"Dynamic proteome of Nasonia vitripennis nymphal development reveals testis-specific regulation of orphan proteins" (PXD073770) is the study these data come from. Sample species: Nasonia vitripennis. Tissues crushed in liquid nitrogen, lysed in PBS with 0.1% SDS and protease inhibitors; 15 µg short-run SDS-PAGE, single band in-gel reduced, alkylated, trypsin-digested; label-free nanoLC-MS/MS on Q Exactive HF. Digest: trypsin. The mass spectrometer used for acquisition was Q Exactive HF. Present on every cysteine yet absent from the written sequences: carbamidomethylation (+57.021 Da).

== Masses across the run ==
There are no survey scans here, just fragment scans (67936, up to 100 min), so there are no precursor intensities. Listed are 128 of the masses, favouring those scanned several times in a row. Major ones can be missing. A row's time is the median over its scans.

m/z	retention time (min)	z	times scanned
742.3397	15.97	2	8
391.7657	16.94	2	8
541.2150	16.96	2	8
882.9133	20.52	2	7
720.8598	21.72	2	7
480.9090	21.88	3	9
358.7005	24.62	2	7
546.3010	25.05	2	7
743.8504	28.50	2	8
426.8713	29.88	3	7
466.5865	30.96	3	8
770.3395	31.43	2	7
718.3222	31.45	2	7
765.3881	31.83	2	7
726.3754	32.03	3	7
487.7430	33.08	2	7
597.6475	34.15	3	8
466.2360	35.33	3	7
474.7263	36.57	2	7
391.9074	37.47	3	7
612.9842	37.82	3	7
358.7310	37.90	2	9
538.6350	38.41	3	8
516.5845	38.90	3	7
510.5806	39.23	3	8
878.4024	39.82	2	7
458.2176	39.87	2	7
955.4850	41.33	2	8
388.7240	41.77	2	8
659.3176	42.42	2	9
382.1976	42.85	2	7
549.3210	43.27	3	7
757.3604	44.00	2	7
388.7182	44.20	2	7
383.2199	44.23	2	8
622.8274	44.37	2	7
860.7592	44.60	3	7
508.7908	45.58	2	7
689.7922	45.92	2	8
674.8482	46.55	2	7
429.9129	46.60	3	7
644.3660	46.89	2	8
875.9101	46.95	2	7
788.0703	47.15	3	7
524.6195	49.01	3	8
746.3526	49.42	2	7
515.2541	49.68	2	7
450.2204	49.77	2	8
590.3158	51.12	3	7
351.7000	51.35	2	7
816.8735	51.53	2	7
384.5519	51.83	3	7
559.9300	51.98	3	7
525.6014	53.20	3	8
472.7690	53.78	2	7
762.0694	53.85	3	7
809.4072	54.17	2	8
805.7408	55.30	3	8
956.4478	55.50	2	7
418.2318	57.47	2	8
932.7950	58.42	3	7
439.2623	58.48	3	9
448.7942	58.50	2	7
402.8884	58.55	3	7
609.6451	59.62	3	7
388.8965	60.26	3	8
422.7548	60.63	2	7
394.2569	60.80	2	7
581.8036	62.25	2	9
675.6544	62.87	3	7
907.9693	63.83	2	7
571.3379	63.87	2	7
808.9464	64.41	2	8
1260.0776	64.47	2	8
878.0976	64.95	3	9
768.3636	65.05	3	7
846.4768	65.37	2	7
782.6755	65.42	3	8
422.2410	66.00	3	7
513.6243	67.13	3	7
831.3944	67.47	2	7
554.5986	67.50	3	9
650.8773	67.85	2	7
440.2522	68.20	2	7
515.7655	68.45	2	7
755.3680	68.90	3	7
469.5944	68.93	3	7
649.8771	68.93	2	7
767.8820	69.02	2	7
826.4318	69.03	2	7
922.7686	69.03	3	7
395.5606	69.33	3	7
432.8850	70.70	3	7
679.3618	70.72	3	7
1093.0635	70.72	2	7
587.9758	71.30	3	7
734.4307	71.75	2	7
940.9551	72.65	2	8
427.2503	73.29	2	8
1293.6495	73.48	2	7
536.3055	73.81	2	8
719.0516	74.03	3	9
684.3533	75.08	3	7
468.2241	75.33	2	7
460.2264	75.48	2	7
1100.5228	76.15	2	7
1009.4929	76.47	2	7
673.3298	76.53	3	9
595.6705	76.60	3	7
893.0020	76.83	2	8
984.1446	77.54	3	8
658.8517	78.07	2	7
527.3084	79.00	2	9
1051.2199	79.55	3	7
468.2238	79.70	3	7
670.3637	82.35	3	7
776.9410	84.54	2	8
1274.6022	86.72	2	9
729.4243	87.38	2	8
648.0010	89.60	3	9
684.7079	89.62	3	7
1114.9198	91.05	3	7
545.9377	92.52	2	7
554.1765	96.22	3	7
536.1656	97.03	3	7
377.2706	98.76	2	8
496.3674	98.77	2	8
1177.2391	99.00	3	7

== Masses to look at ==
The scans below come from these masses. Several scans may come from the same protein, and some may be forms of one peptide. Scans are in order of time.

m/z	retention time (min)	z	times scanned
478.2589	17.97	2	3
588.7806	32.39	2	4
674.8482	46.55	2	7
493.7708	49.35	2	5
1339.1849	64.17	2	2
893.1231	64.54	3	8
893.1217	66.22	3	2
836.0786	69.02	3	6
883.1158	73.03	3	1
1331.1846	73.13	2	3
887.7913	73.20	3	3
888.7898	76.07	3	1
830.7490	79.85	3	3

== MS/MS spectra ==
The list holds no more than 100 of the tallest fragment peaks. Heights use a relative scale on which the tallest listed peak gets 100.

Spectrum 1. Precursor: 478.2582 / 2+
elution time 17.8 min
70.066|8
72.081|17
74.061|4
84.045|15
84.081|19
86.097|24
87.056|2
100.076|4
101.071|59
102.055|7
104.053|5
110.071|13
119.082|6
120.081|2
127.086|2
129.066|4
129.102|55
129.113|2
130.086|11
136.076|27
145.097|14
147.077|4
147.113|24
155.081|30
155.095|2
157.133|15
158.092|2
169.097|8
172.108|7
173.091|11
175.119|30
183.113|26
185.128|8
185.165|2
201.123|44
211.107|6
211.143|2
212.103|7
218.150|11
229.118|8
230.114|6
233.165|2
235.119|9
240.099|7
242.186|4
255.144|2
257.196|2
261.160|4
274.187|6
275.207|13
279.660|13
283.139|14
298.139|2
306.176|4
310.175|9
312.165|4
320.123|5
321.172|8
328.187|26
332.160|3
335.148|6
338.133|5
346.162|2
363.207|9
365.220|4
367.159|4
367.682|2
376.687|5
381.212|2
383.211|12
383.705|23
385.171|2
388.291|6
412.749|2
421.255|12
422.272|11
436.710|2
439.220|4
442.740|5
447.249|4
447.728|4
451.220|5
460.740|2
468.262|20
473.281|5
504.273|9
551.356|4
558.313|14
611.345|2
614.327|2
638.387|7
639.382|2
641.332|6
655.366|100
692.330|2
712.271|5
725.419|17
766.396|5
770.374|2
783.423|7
Labelled peaks:
| m/z | ion |
|---|---|
| 70.07 | imm P |
| 72.08 | imm V |
| 74.06 | imm T |
| 84.05 | imm Q-NH3 |
| 101.07 | imm Q |
| 110.07 | imm H |
| 120.08 | imm F |
| 129.11 | imm R |
| 145.10 | a2 |
| 155.08 | b2-H2O |
| 158.09 | y1-NH3 |
| 173.09 | b2 |
| 175.12 | y1 |
| 274.19 | y2 |
| 279.66 | y4++ |
| 283.14 | b3-H2O |
| 328.19 | y5++ |
| 383.71 | y6-NH3++ |
| 421.26 | y3 |
| 442.74 | y7++ |
| 558.31 | y4 |
| 655.37 | y5 |
| 766.40 | y6-NH3 |
| 783.42 | y6 |
Peptide matches:
1. ATQPHFVR: confident, 99%
Protein: Myosin heavy chain, muscle (A0A7M7QTN5)
Likely interfering peptide: EVSSYIKK/2 at m/z 477.27, with y1 147.11, b2 229.12, y2 275.21, y3 388.29, y4 551.36, y5 638.39, y6 725.42

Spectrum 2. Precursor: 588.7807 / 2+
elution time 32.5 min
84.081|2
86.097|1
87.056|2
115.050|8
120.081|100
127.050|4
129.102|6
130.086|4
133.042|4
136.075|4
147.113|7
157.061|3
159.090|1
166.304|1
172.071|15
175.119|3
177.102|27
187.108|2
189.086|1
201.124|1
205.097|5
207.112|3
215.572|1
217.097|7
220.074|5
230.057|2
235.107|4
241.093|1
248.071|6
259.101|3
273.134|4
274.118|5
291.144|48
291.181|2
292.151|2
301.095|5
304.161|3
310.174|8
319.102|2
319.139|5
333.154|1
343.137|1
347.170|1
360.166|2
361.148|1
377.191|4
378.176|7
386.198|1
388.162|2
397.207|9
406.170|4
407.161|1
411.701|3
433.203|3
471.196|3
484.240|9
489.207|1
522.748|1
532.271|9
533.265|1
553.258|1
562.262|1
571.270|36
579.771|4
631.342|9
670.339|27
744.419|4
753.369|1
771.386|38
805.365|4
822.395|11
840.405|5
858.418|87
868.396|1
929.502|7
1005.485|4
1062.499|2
Labelled peaks:
| m/z | ion |
|---|---|
| 84.08 | imm K-NH3 |
| 87.06 | a2 |
| 115.05 | b2 |
| 120.08 | imm F |
| 129.10 | y1-H2O |
| 130.09 | y1-NH3 |
| 136.08 | imm Y |
| 147.11 | y1 |
| 172.07 | b3 |
| 177.10 | int(GF-CO) |
| 187.11 | int(VS) |
| 189.09 | int(ST) |
| 201.12 | int(TV) |
| 205.10 | int(GF) |
| 207.11 | int(FS-CO) |
| 217.10 | int(FS-H2O) |
| 235.11 | int(FS) |
| 291.14 | a4 |
| 310.17 | y2 |
| 319.14 | b4 |
| 377.19 | y7-H2O++ |
| 378.18 | a5 |
| 386.20 | y7++ |
| 388.16 | b5-H2O |
| 397.21 | y3 |
| 406.17 | b5 |
| 484.24 | y4 |
| 489.21 | b6-H2O |
| 522.75 | y10-H2O++ |
| 553.26 | y5-H2O |
| 571.27 | y5 |
| 579.77 | precursor-H2O++ |
| 670.34 | y6 |
| 753.37 | y7-H2O |
| 771.39 | y7 |
| 840.41 | y8-H2O |
| 858.42 | y8 |
| 1005.49 | y9 |
| 1062.50 | y10 |
Peptide matches:
1. GGGFSTVSSSYK: confident, 99%
Protein: Myosin heavy chain, muscle (A0A7M7QTN5)

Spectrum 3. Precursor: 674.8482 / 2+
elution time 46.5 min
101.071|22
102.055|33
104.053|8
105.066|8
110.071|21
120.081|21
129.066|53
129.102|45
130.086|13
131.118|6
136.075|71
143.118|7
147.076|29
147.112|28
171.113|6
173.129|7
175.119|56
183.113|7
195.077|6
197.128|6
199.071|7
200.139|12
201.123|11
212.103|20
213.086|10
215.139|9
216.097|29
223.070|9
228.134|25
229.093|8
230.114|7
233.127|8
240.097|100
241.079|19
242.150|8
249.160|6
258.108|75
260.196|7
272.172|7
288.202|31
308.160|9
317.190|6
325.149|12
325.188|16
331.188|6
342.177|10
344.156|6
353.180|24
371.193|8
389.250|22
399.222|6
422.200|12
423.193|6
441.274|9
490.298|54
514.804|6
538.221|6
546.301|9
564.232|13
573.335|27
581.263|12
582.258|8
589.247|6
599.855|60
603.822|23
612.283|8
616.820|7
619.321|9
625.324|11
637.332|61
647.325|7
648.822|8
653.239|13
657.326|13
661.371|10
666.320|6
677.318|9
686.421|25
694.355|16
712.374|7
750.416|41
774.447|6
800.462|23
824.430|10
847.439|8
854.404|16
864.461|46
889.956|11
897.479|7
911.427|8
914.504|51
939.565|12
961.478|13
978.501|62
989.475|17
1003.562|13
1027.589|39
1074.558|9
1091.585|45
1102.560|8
Labelled peaks:
| m/z | ion |
|---|---|
| 101.07 | imm Q |
| 102.06 | a1 |
| 104.05 | imm M |
| 175.12 | y1 |
| 197.13 | int(TL-H2O) |
| 200.14 | int(LN-CO) |
| 215.14 | int(TL) |
| 228.13 | int(LN) |
| 229.09 | int(NN) |
| 230.11 | a2 |
| 240.10 | b2-H2O |
| 241.08 | b2-NH3 |
| 242.15 | int(QL) |
| 258.11 | b2 |
| 288.20 | y2 |
| 342.18 | int(LNN) |
| 353.18 | b3-H2O |
| 371.19 | b3 |
| 389.25 | y3 |
| 490.30 | y4 |
| 546.30 | y9++ |
| 573.34 | y5-CH4SO |
| 581.26 | b5-H2O |
| 619.32 | y5-H2O |
| 637.33 | y5 |
| 686.42 | y6-CH4SO |
| 694.36 | b6-H2O |
| 750.42 | y6 |
| 800.46 | y7-CH4SO |
| 847.44 | y7-NH3 |
| 864.46 | y7 |
| 914.50 | y8-CH4SO |
| 961.48 | y8-NH3 |
| 978.50 | y8 |
| 1027.59 | y9-CH4SO |
| 1074.56 | y9-NH3 |
| 1091.59 | y9 |
Peptide matches:
1. EQLNNLM[+15.9949]TTLR: confident, 99%
Protein: Myosin heavy chain, muscle (A0A7M7QTN5)

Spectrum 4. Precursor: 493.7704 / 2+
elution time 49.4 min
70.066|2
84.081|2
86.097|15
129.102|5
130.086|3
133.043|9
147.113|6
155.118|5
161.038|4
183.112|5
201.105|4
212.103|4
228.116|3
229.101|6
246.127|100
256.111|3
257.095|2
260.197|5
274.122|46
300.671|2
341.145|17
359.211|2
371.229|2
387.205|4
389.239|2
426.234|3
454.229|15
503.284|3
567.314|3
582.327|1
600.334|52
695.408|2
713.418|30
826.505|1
Labelled peaks:
| m/z | ion |
|---|---|
| 70.07 | imm P |
| 84.08 | imm K-NH3 |
| 86.10 | imm L/I |
| 129.10 | y1-H2O |
| 130.09 | y1-NH3 |
| 133.04 | a1 |
| 147.11 | y1 |
| 212.10 | int(PN) |
| 246.13 | a2 |
| 256.11 | b2-H2O |
| 260.20 | y2 |
| 274.12 | b2 |
| 300.67 | y5++ |
| 341.15 | int(PNE) |
| 359.21 | a3 |
| 371.23 | y3-H2O |
| 387.21 | b3 |
| 389.24 | y3 |
| 454.23 | int(IPNE) |
| 503.28 | y4 |
| 582.33 | y5-H2O |
| 600.33 | y5 |
| 695.41 | y6-H2O |
| 713.42 | y6 |
| 826.51 | y7 |
Peptide matches:
1. CIIPNELK: confident, 99%
Protein: Myosin heavy chain, muscle (A0A7M7QTN5)

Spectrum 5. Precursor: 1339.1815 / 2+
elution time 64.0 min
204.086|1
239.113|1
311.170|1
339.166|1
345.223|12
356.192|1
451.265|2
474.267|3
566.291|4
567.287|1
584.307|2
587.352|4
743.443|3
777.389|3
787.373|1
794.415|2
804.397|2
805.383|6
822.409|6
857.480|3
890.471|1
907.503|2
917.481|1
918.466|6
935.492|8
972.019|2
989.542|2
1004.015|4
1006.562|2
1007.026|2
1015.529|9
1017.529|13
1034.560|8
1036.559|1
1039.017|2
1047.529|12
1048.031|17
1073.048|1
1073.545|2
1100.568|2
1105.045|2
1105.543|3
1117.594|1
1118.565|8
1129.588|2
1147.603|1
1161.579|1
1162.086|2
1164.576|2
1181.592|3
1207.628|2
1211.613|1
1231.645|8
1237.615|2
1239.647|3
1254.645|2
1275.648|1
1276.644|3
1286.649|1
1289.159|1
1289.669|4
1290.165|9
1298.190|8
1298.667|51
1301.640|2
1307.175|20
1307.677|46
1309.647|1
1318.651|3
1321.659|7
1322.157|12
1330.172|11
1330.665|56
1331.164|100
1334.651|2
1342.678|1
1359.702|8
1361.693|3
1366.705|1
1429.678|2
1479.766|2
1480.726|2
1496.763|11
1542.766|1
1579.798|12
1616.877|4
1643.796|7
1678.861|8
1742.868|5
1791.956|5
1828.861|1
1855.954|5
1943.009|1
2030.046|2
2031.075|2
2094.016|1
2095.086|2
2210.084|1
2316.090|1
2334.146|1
Labelled peaks: -
Peptide matches: no peptide assigned

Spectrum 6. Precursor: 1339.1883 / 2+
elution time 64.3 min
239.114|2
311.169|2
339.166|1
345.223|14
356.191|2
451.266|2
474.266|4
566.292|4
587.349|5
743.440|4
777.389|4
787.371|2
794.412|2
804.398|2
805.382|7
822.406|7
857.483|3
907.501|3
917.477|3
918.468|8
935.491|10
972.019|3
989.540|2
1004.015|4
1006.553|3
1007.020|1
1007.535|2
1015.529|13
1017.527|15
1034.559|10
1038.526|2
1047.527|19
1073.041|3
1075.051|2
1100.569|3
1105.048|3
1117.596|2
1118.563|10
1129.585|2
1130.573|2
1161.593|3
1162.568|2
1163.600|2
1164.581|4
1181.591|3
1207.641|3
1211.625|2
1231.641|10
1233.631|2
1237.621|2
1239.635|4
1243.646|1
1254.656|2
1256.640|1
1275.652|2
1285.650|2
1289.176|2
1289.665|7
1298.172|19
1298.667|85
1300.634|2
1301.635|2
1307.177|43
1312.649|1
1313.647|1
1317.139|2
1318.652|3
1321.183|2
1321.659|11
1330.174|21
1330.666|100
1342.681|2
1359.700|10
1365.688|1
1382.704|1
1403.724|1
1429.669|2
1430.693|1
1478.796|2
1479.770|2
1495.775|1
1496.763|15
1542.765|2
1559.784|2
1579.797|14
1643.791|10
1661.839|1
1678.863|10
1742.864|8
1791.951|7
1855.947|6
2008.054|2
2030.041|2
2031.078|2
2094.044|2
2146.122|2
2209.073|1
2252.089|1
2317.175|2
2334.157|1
Labelled peaks: -
Peptide matches: no confident match

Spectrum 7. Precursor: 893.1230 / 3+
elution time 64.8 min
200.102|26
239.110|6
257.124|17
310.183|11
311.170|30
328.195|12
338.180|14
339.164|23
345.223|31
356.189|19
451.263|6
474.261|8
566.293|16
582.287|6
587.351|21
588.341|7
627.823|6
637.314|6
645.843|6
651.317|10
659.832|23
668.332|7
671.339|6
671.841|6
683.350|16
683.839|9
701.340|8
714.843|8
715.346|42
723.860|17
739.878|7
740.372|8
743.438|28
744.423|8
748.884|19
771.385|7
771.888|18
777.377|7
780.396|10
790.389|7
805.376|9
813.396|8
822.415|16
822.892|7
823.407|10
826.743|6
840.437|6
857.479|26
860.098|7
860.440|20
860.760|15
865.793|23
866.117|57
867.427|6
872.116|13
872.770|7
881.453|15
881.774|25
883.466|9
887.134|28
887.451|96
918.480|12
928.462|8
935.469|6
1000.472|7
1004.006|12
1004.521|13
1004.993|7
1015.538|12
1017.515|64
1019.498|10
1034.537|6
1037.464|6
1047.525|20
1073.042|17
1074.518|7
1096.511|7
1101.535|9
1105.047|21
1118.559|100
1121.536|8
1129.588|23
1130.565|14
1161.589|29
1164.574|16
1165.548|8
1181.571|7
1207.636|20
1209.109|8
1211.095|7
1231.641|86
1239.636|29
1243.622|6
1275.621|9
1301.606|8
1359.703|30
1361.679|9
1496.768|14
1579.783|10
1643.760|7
Labelled peaks: -
Peptide matches: unknown

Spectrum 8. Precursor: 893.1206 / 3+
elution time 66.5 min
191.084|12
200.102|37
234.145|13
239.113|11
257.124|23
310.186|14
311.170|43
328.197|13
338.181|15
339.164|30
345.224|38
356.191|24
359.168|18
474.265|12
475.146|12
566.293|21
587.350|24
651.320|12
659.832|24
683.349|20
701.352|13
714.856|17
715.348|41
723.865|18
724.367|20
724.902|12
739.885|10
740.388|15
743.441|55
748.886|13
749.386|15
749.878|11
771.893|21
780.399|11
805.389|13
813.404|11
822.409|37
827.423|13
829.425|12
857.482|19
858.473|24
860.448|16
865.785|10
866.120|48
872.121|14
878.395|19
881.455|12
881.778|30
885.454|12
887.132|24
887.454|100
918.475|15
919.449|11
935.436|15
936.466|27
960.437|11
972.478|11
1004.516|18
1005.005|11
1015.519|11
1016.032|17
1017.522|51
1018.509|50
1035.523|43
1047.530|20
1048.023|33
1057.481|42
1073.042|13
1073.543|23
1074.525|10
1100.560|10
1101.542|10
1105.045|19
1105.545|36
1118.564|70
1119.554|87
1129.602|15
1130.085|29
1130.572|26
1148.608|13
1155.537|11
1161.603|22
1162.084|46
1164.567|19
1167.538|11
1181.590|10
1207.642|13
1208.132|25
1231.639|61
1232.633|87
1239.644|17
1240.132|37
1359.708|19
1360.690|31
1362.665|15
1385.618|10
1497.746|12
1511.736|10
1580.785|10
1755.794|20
Labelled peaks: -
Peptide matches: none found

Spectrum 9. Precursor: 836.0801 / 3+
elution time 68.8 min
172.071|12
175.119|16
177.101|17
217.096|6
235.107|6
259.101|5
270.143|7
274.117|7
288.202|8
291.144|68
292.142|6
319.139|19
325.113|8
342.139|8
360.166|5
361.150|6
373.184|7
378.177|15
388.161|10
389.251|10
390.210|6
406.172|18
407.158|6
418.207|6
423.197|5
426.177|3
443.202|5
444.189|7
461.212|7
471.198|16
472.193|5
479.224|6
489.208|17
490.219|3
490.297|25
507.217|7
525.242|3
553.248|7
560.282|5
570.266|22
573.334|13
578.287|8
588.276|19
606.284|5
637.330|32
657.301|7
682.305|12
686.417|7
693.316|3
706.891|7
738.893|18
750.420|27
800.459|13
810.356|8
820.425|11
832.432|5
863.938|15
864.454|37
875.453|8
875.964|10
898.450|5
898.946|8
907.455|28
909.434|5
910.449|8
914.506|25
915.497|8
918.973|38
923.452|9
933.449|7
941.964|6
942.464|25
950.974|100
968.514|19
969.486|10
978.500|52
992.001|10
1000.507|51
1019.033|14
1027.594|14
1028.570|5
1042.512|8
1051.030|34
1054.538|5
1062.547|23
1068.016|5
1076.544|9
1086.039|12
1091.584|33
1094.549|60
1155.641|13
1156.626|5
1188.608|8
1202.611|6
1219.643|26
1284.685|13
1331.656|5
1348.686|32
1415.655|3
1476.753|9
Relative to scan 3, the neutral mass is about 1157.54 Da heavier. Shared peaks include that scan's y2, y3, y4, y5, y6, y7, y8 and y9.
Labelled peaks:
| m/z | ion |
|---|---|
| 172.07 | b3 |
| 175.12 | y1 |
| 217.10 | int(FS-H2O) |
| 235.11 | int(FS) |
| 288.20 | y2 |
| 291.14 | a4 |
| 319.14 | b4 |
| 378.18 | a5 |
| 388.16 | b5-H2O |
| 389.25 | y3 |
| 406.17 | b5 |
| 479.22 | a6 |
| 489.21 | b6-H2O |
| 490.30 | y4 |
| 507.22 | b6 |
| 573.33 | y5-CH4SO |
| 578.29 | a7 |
| 588.28 | b7-H2O |
| 606.28 | b7 |
| 637.33 | y5 |
| 686.42 | y6-CH4SO |
| 693.32 | b8 |
| 706.89 | y12-CH4SO++ |
| 738.89 | y12++ |
| 750.42 | y6 |
| 800.46 | y7-CH4SO |
| 820.43 | y13++ |
| 863.94 | y14++ |
| 864.45 | y7 |
| 875.45 | y15-CH4SO++ |
| 898.45 | y15-H2O++ |
| 898.95 | y15-NH3++ |
| 907.46 | y15++ |
| 914.51 | y8-CH4SO |
| 918.97 | y16-CH4SO++ |
| 941.96 | y16-H2O++ |
| 942.46 | y16-NH3++ |
| 950.97 | y16++ |
| 978.50 | y8 |
| 992.00 | y17-NH3++ |
| 1000.51 | y17++ |
| 1019.03 | y18-CH4SO++ |
| 1042.51 | y18-NH3++ |
| 1051.03 | y18++ |
| 1062.55 | y19-CH4SO++ |
| 1086.04 | y19-NH3++ |
| 1091.58 | y9 |
| 1094.55 | y19++ |
| 1155.64 | y10-CH4SO |
| 1202.61 | y10-NH3 |
| 1219.64 | y10 |
| 1284.69 | y11-CH4SO |
| 1331.66 | y11-NH3 |
| 1348.69 | y11 |
Peptide matches:
1. GGGFSTVSSSYKEQLNNLM[+15.9949]TTLR: confident, 99%
Protein: Myosin heavy chain, muscle (A0A7M7QTN5)

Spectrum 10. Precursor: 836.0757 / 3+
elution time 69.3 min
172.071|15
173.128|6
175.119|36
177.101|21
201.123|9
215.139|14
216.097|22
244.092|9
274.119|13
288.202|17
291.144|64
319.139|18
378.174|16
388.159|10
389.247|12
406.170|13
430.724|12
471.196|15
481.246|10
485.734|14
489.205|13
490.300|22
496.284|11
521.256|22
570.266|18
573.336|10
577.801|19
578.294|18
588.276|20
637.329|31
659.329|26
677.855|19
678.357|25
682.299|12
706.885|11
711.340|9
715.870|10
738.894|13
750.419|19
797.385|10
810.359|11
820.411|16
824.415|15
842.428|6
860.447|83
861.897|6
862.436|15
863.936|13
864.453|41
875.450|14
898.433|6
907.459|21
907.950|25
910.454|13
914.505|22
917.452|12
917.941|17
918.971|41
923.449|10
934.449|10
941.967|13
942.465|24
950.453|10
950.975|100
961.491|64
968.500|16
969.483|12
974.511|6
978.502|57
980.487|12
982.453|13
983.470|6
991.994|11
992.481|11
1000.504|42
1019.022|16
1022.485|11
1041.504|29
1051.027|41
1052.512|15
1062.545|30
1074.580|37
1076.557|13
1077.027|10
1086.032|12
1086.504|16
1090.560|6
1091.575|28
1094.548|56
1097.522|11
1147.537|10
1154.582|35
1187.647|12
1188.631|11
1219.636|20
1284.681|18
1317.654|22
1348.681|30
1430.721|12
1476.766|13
The same precursor as scan 9. The peaks in common include that scan's y12++, y13++, y14++, y15++, y16++, y17++, y18++ and y19++.
Labelled peaks:
| m/z | ion |
|---|---|
| 172.07 | b3 |
| 173.13 | int(TV-CO) |
| 175.12 | y1 |
| 201.12 | int(TV) |
| 215.14 | int(TL) |
| 288.20 | y2 |
| 291.14 | a4 |
| 319.14 | b4 |
| 378.17 | a5 |
| 388.16 | b5-H2O |
| 389.25 | y3 |
| 406.17 | b5 |
| 481.25 | y8-NH3++ |
| 489.21 | b6-H2O |
| 490.30 | y4 |
| 573.34 | y5-CH4SO |
| 588.28 | b7-H2O |
| 637.33 | y5 |
| 738.89 | y12++ |
| 750.42 | y6 |
| 820.41 | y13++ |
| 863.94 | y14++ |
| 864.45 | y7 |
| 875.45 | y15-CH4SO++ |
| 898.43 | y15-H2O++ |
| 907.46 | y15++ |
| 914.51 | y8-CH4SO |
| 918.97 | y16-CH4SO++ |
| 941.97 | y16-H2O++ |
| 942.47 | y16-NH3++ |
| 950.98 | y16++ |
| 961.49 | y8-NH3 |
| 968.50 | y17-CH4SO++ |
| 978.50 | y8 |
| 991.99 | y17-NH3++ |
| 1000.50 | y17++ |
| 1051.03 | y18++ |
| 1062.55 | y19-CH4SO++ |
| 1074.58 | y9-NH3 |
| 1086.03 | y19-NH3++ |
| 1091.58 | y9 |
| 1094.55 | y19++ |
| 1219.64 | y10 |
| 1284.68 | y11-CH4SO |
| 1348.68 | y11 |
| 1476.77 | y12 |
Peptide matches:
1. GGGFSTVSSSYKEQLNNLM[+15.9949]TTLR: confident, 99%
Protein: Myosin heavy chain, muscle (A0A7M7QTN5)

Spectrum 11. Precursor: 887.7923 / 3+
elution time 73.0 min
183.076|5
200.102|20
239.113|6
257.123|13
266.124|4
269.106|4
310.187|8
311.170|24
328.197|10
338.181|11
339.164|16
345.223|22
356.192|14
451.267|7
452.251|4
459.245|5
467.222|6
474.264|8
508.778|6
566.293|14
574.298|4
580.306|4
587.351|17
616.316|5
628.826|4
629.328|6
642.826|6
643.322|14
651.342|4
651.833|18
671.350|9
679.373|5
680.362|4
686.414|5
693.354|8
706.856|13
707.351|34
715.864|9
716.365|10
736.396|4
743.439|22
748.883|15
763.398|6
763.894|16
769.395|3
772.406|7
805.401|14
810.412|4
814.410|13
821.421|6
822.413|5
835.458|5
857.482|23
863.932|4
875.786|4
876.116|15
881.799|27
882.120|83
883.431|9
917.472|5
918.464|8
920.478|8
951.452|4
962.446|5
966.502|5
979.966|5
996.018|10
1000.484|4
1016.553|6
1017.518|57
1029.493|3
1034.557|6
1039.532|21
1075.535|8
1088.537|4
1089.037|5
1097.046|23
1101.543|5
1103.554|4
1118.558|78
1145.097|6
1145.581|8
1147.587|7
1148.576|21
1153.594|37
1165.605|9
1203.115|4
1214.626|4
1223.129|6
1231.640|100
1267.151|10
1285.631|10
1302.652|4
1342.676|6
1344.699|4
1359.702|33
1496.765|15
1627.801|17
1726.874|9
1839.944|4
Labelled peaks: -
Peptide matches: not identified

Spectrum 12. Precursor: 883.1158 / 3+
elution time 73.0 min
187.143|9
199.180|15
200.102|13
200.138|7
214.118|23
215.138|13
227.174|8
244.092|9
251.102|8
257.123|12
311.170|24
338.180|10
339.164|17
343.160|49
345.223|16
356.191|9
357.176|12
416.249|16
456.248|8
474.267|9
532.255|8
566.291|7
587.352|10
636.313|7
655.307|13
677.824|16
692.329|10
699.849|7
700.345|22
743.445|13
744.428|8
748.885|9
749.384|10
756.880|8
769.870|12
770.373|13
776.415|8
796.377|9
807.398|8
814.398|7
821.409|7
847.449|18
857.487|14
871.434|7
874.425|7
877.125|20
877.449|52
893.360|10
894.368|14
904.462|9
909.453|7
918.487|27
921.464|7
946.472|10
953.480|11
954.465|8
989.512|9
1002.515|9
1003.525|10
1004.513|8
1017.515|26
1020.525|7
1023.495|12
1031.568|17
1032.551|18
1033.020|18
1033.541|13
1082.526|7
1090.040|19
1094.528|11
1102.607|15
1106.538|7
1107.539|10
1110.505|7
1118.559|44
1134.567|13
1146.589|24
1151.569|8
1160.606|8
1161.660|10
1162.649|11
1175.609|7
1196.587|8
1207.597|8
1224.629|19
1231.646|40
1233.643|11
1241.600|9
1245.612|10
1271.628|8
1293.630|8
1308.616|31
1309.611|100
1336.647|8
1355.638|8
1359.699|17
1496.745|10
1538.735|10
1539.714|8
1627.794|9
Labelled peaks:
| m/z | ion |
|---|---|
| 200.10 | b2 |
| 257.12 | b3 |
| 338.18 | b4-H2O |
| 339.16 | b4-NH3 |
| 345.22 | y3 |
| 356.19 | b4 |
| 456.25 | y4-H2O |
| 474.27 | y4 |
| 566.29 | b6-H2O |
| 587.35 | y5 |
| 636.31 | b12-NH3++ |
| 699.85 | b13-H2O++ |
| 700.35 | b13-NH3++ |
| 743.45 | y7 |
| 748.89 | y13++ |
| 749.38 | y13++ isotope |
| 756.88 | b14-NH3++ |
| 807.40 | b15-NH3++ |
| 814.40 | y14++ |
| 857.49 | y8 |
| 877.13 | precursor-H2O+++ |
| 877.45 | precursor-NH3+++ |
| 904.46 | b9-NH3 |
| 921.46 | b9 |
| 1003.53 | b10-NH3 |
| 1017.52 | y9 |
| 1090.04 | y19++ |
| 1118.56 | y10 |
| 1134.57 | b11-NH3 |
| 1146.59 | y20++ |
| 1151.57 | b11 |
| 1224.63 | y22++ |
| 1231.65 | y11 |
| 1271.63 | b12-NH3 |
| 1359.70 | y12 |
| 1496.75 | y13 |
| 1627.79 | y14 |
Peptide matches:
1. QAGVIDSHLVMHQLTCNGVLEGIR: confident, 99%
Protein: Myosin heavy chain, muscle (A0A7M7QTN5)
Likely interfering peptide: IIPSPYGQLTYPEMR/2 at m/z 882.96, with b2 227.17, y4 532.26, y7 909.45, y9 1094.53, b11 1233.64, y13 1538.74

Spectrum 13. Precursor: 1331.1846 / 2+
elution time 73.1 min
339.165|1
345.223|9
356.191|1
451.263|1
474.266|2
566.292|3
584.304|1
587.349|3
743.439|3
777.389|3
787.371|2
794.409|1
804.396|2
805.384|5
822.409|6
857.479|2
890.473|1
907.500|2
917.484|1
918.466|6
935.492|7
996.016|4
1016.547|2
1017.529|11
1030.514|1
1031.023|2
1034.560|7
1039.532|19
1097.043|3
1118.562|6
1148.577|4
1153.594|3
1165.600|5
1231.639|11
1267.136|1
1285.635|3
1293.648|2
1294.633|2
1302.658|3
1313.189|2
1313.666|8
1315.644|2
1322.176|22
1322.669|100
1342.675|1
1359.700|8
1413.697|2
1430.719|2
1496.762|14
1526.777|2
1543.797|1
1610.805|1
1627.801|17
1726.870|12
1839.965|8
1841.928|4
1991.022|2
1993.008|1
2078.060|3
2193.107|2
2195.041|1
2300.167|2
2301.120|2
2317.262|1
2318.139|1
Labelled peaks: -
Peptide matches: no reliable match

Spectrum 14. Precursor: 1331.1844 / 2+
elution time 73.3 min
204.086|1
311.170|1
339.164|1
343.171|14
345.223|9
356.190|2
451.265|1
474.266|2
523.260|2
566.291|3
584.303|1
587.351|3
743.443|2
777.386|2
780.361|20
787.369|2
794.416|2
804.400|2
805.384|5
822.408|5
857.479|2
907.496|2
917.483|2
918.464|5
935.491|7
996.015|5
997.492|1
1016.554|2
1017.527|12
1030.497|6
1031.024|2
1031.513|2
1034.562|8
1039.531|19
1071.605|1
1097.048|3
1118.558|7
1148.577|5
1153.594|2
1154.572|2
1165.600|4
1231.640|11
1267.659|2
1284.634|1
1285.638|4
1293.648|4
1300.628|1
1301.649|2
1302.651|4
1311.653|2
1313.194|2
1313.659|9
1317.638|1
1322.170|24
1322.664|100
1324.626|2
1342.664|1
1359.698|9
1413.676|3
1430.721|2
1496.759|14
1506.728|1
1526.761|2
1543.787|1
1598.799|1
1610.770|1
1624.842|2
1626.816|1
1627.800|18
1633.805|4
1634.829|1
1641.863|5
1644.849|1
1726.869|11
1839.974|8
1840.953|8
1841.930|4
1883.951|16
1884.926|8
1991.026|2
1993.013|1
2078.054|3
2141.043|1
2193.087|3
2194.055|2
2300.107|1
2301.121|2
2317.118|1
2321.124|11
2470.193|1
Labelled peaks: -
Peptide matches: unassigned

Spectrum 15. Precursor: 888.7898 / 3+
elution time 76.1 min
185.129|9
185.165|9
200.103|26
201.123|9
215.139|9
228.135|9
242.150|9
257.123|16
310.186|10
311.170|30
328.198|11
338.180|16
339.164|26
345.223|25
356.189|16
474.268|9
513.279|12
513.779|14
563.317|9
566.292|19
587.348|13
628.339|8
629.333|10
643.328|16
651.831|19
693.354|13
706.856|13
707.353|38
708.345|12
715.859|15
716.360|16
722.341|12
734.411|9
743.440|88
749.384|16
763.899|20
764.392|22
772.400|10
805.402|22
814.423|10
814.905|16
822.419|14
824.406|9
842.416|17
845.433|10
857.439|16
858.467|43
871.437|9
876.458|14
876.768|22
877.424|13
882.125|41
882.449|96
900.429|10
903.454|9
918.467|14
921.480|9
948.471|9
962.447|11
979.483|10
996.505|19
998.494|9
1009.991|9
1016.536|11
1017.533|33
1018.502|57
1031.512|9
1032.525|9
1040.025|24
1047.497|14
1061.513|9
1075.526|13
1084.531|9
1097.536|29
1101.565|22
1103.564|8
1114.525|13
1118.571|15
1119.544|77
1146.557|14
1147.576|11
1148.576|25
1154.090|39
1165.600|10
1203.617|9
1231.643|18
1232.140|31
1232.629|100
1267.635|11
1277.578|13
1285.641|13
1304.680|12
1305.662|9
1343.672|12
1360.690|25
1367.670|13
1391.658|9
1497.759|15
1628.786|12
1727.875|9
Against scan 12, the neutral mass is about 17.02 Da heavier. The peaks in common include scan 12's b2, b3, b4, b9, y3, y4, y5 and y7.
Labelled peaks:
| m/z | ion |
|---|---|
| 200.10 | b2 |
| 228.14 | int(AGV) |
| 257.12 | b3 |
| 328.20 | y3-NH3 |
| 338.18 | b4-H2O |
| 339.16 | b4-NH3 |
| 345.22 | y3 |
| 356.19 | b4 |
| 474.27 | y4 |
| 566.29 | b6-H2O |
| 587.35 | y5 |
| 708.35 | b13-NH3++ |
| 743.44 | y7 |
| 749.38 | y13++ |
| 764.39 | b14-H2O++ |
| 814.91 | b15-H2O++ |
| 858.47 | y8 |
| 903.45 | b9-H2O |
| 921.48 | b9 |
| 1018.50 | y9 |
| 1119.54 | y10 |
| 1146.56 | y20-NH3++ |
| 1232.63 | y11 |
| 1343.67 | y12-NH3 |
| 1360.69 | y12 |
| 1497.76 | y13 |
Peptide matches:
1. QAGVIDSHLVM[+15.9949]HQLTCN[+0.9840]GVLEGIR: fairly confident, 90%
Protein: Myosin heavy chain, muscle (A0A7M7QTN5)

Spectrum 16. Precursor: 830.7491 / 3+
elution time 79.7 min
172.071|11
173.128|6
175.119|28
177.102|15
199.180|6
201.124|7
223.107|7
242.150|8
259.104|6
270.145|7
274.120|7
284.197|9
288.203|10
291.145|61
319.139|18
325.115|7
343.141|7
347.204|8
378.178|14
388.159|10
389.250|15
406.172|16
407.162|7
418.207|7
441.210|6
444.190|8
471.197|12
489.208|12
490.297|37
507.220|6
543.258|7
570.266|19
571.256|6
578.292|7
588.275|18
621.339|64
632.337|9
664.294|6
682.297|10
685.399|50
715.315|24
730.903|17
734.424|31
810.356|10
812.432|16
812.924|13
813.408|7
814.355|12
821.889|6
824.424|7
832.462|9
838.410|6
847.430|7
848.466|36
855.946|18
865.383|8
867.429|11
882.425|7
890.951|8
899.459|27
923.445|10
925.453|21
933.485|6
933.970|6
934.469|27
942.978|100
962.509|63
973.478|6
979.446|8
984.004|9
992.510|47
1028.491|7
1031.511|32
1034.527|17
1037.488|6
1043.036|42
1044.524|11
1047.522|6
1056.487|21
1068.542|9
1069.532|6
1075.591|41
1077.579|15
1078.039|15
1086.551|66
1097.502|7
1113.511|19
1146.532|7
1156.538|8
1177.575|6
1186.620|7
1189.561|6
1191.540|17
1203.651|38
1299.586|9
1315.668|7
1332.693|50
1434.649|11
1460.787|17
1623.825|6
Compared with scan 10, the neutral mass is about 15.98 Da lighter. The peaks in common include scan 10's b3, b4, b5, y1, y2, y3 and y4. Shifted by that mass: that scan's y5 to 621.34, y6 to 734.42, y7 to 848.47, y8 to 962.51, y9 to 1075.59.
Labelled peaks:
| m/z | ion |
|---|---|
| 172.07 | b3 |
| 173.13 | int(TV-CO) |
| 175.12 | y1 |
| 201.12 | int(TV) |
| 242.15 | int(QL) |
| 288.20 | y2 |
| 291.15 | a4 |
| 319.14 | b4 |
| 378.18 | a5 |
| 388.16 | b5-H2O |
| 389.25 | y3 |
| 406.17 | b5 |
| 489.21 | b6-H2O |
| 490.30 | y4 |
| 507.22 | b6 |
| 571.26 | b12-NH3++ |
| 588.28 | b7-H2O |
| 621.34 | y5 |
| 730.90 | y12++ |
| 734.42 | y6 |
| 812.43 | y13++ |
| 821.89 | b16++ |
| 847.43 | y14-NH3++ |
| 848.47 | y7 |
| 855.95 | y14++ |
| 890.95 | y15-NH3++ |
| 899.46 | y15++ |
| 933.97 | y16-H2O++ |
| 934.47 | y16-NH3++ |
| 942.98 | y16++ |
| 962.51 | y8 |
| 984.00 | y17-NH3++ |
| 992.51 | y17++ |
| 1034.53 | y18-NH3++ |
| 1043.04 | y18++ |
| 1075.59 | y9 |
| 1078.04 | y19-NH3++ |
| 1086.55 | y19++ |
| 1186.62 | y10-NH3 |
| 1203.65 | y10 |
| 1315.67 | y11-NH3 |
| 1332.69 | y11 |
| 1460.79 | y12 |
Peptide matches:
1. GGGFSTVSSSYKEQLNNLMTTLR: confident, 99%
Protein: Myosin heavy chain, muscle (A0A7M7QTN5)
Likely interfering peptide: ERWENPLMGWCSSGDPLQATR/3 at m/z 830.71, with y3 347.20, y6 685.40, b5 715.32, b7 925.45, y10 1031.51, b8 1056.49, b9 1113.51, y11 1191.54, b10 1299.59, y13 1434.65

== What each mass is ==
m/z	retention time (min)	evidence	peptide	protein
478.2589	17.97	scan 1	ATQPHFVR	Myosin heavy chain, muscle (A0A7M7QTN5)
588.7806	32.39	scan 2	GGGFSTVSSSYK	Myosin heavy chain, muscle (A0A7M7QTN5)
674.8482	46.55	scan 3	EQLNNLM[+15.9949]TTLR	Myosin heavy chain, muscle (A0A7M7QTN5)
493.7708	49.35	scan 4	CIIPNELK	Myosin heavy chain, muscle (A0A7M7QTN5)
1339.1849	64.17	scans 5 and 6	unassigned	-
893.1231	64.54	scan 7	unassigned	-
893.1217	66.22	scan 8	unassigned	-
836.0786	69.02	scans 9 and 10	GGGFSTVSSSYKEQLNNLM[+15.9949]TTLR	Myosin heavy chain, muscle (A0A7M7QTN5)
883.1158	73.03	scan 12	QAGVIDSHLVMHQLTCNGVLEGIR	Myosin heavy chain, muscle (A0A7M7QTN5)
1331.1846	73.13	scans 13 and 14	unassigned	-
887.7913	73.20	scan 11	unassigned	-
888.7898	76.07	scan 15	QAGVIDSHLVM[+15.9949]HQLTCN[+0.9840]GVLEGIR	Myosin heavy chain, muscle (A0A7M7QTN5)
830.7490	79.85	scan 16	GGGFSTVSSSYKEQLNNLMTTLR	Myosin heavy chain, muscle (A0A7M7QTN5)

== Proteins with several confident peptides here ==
- Scans 1, 2, 3, 4, 9, 10, 12, 15 and 16: 6 peptides of Myosin heavy chain, muscle (A0A7M7QTN5). These scans cover residues 644-706 of its 1965 residues.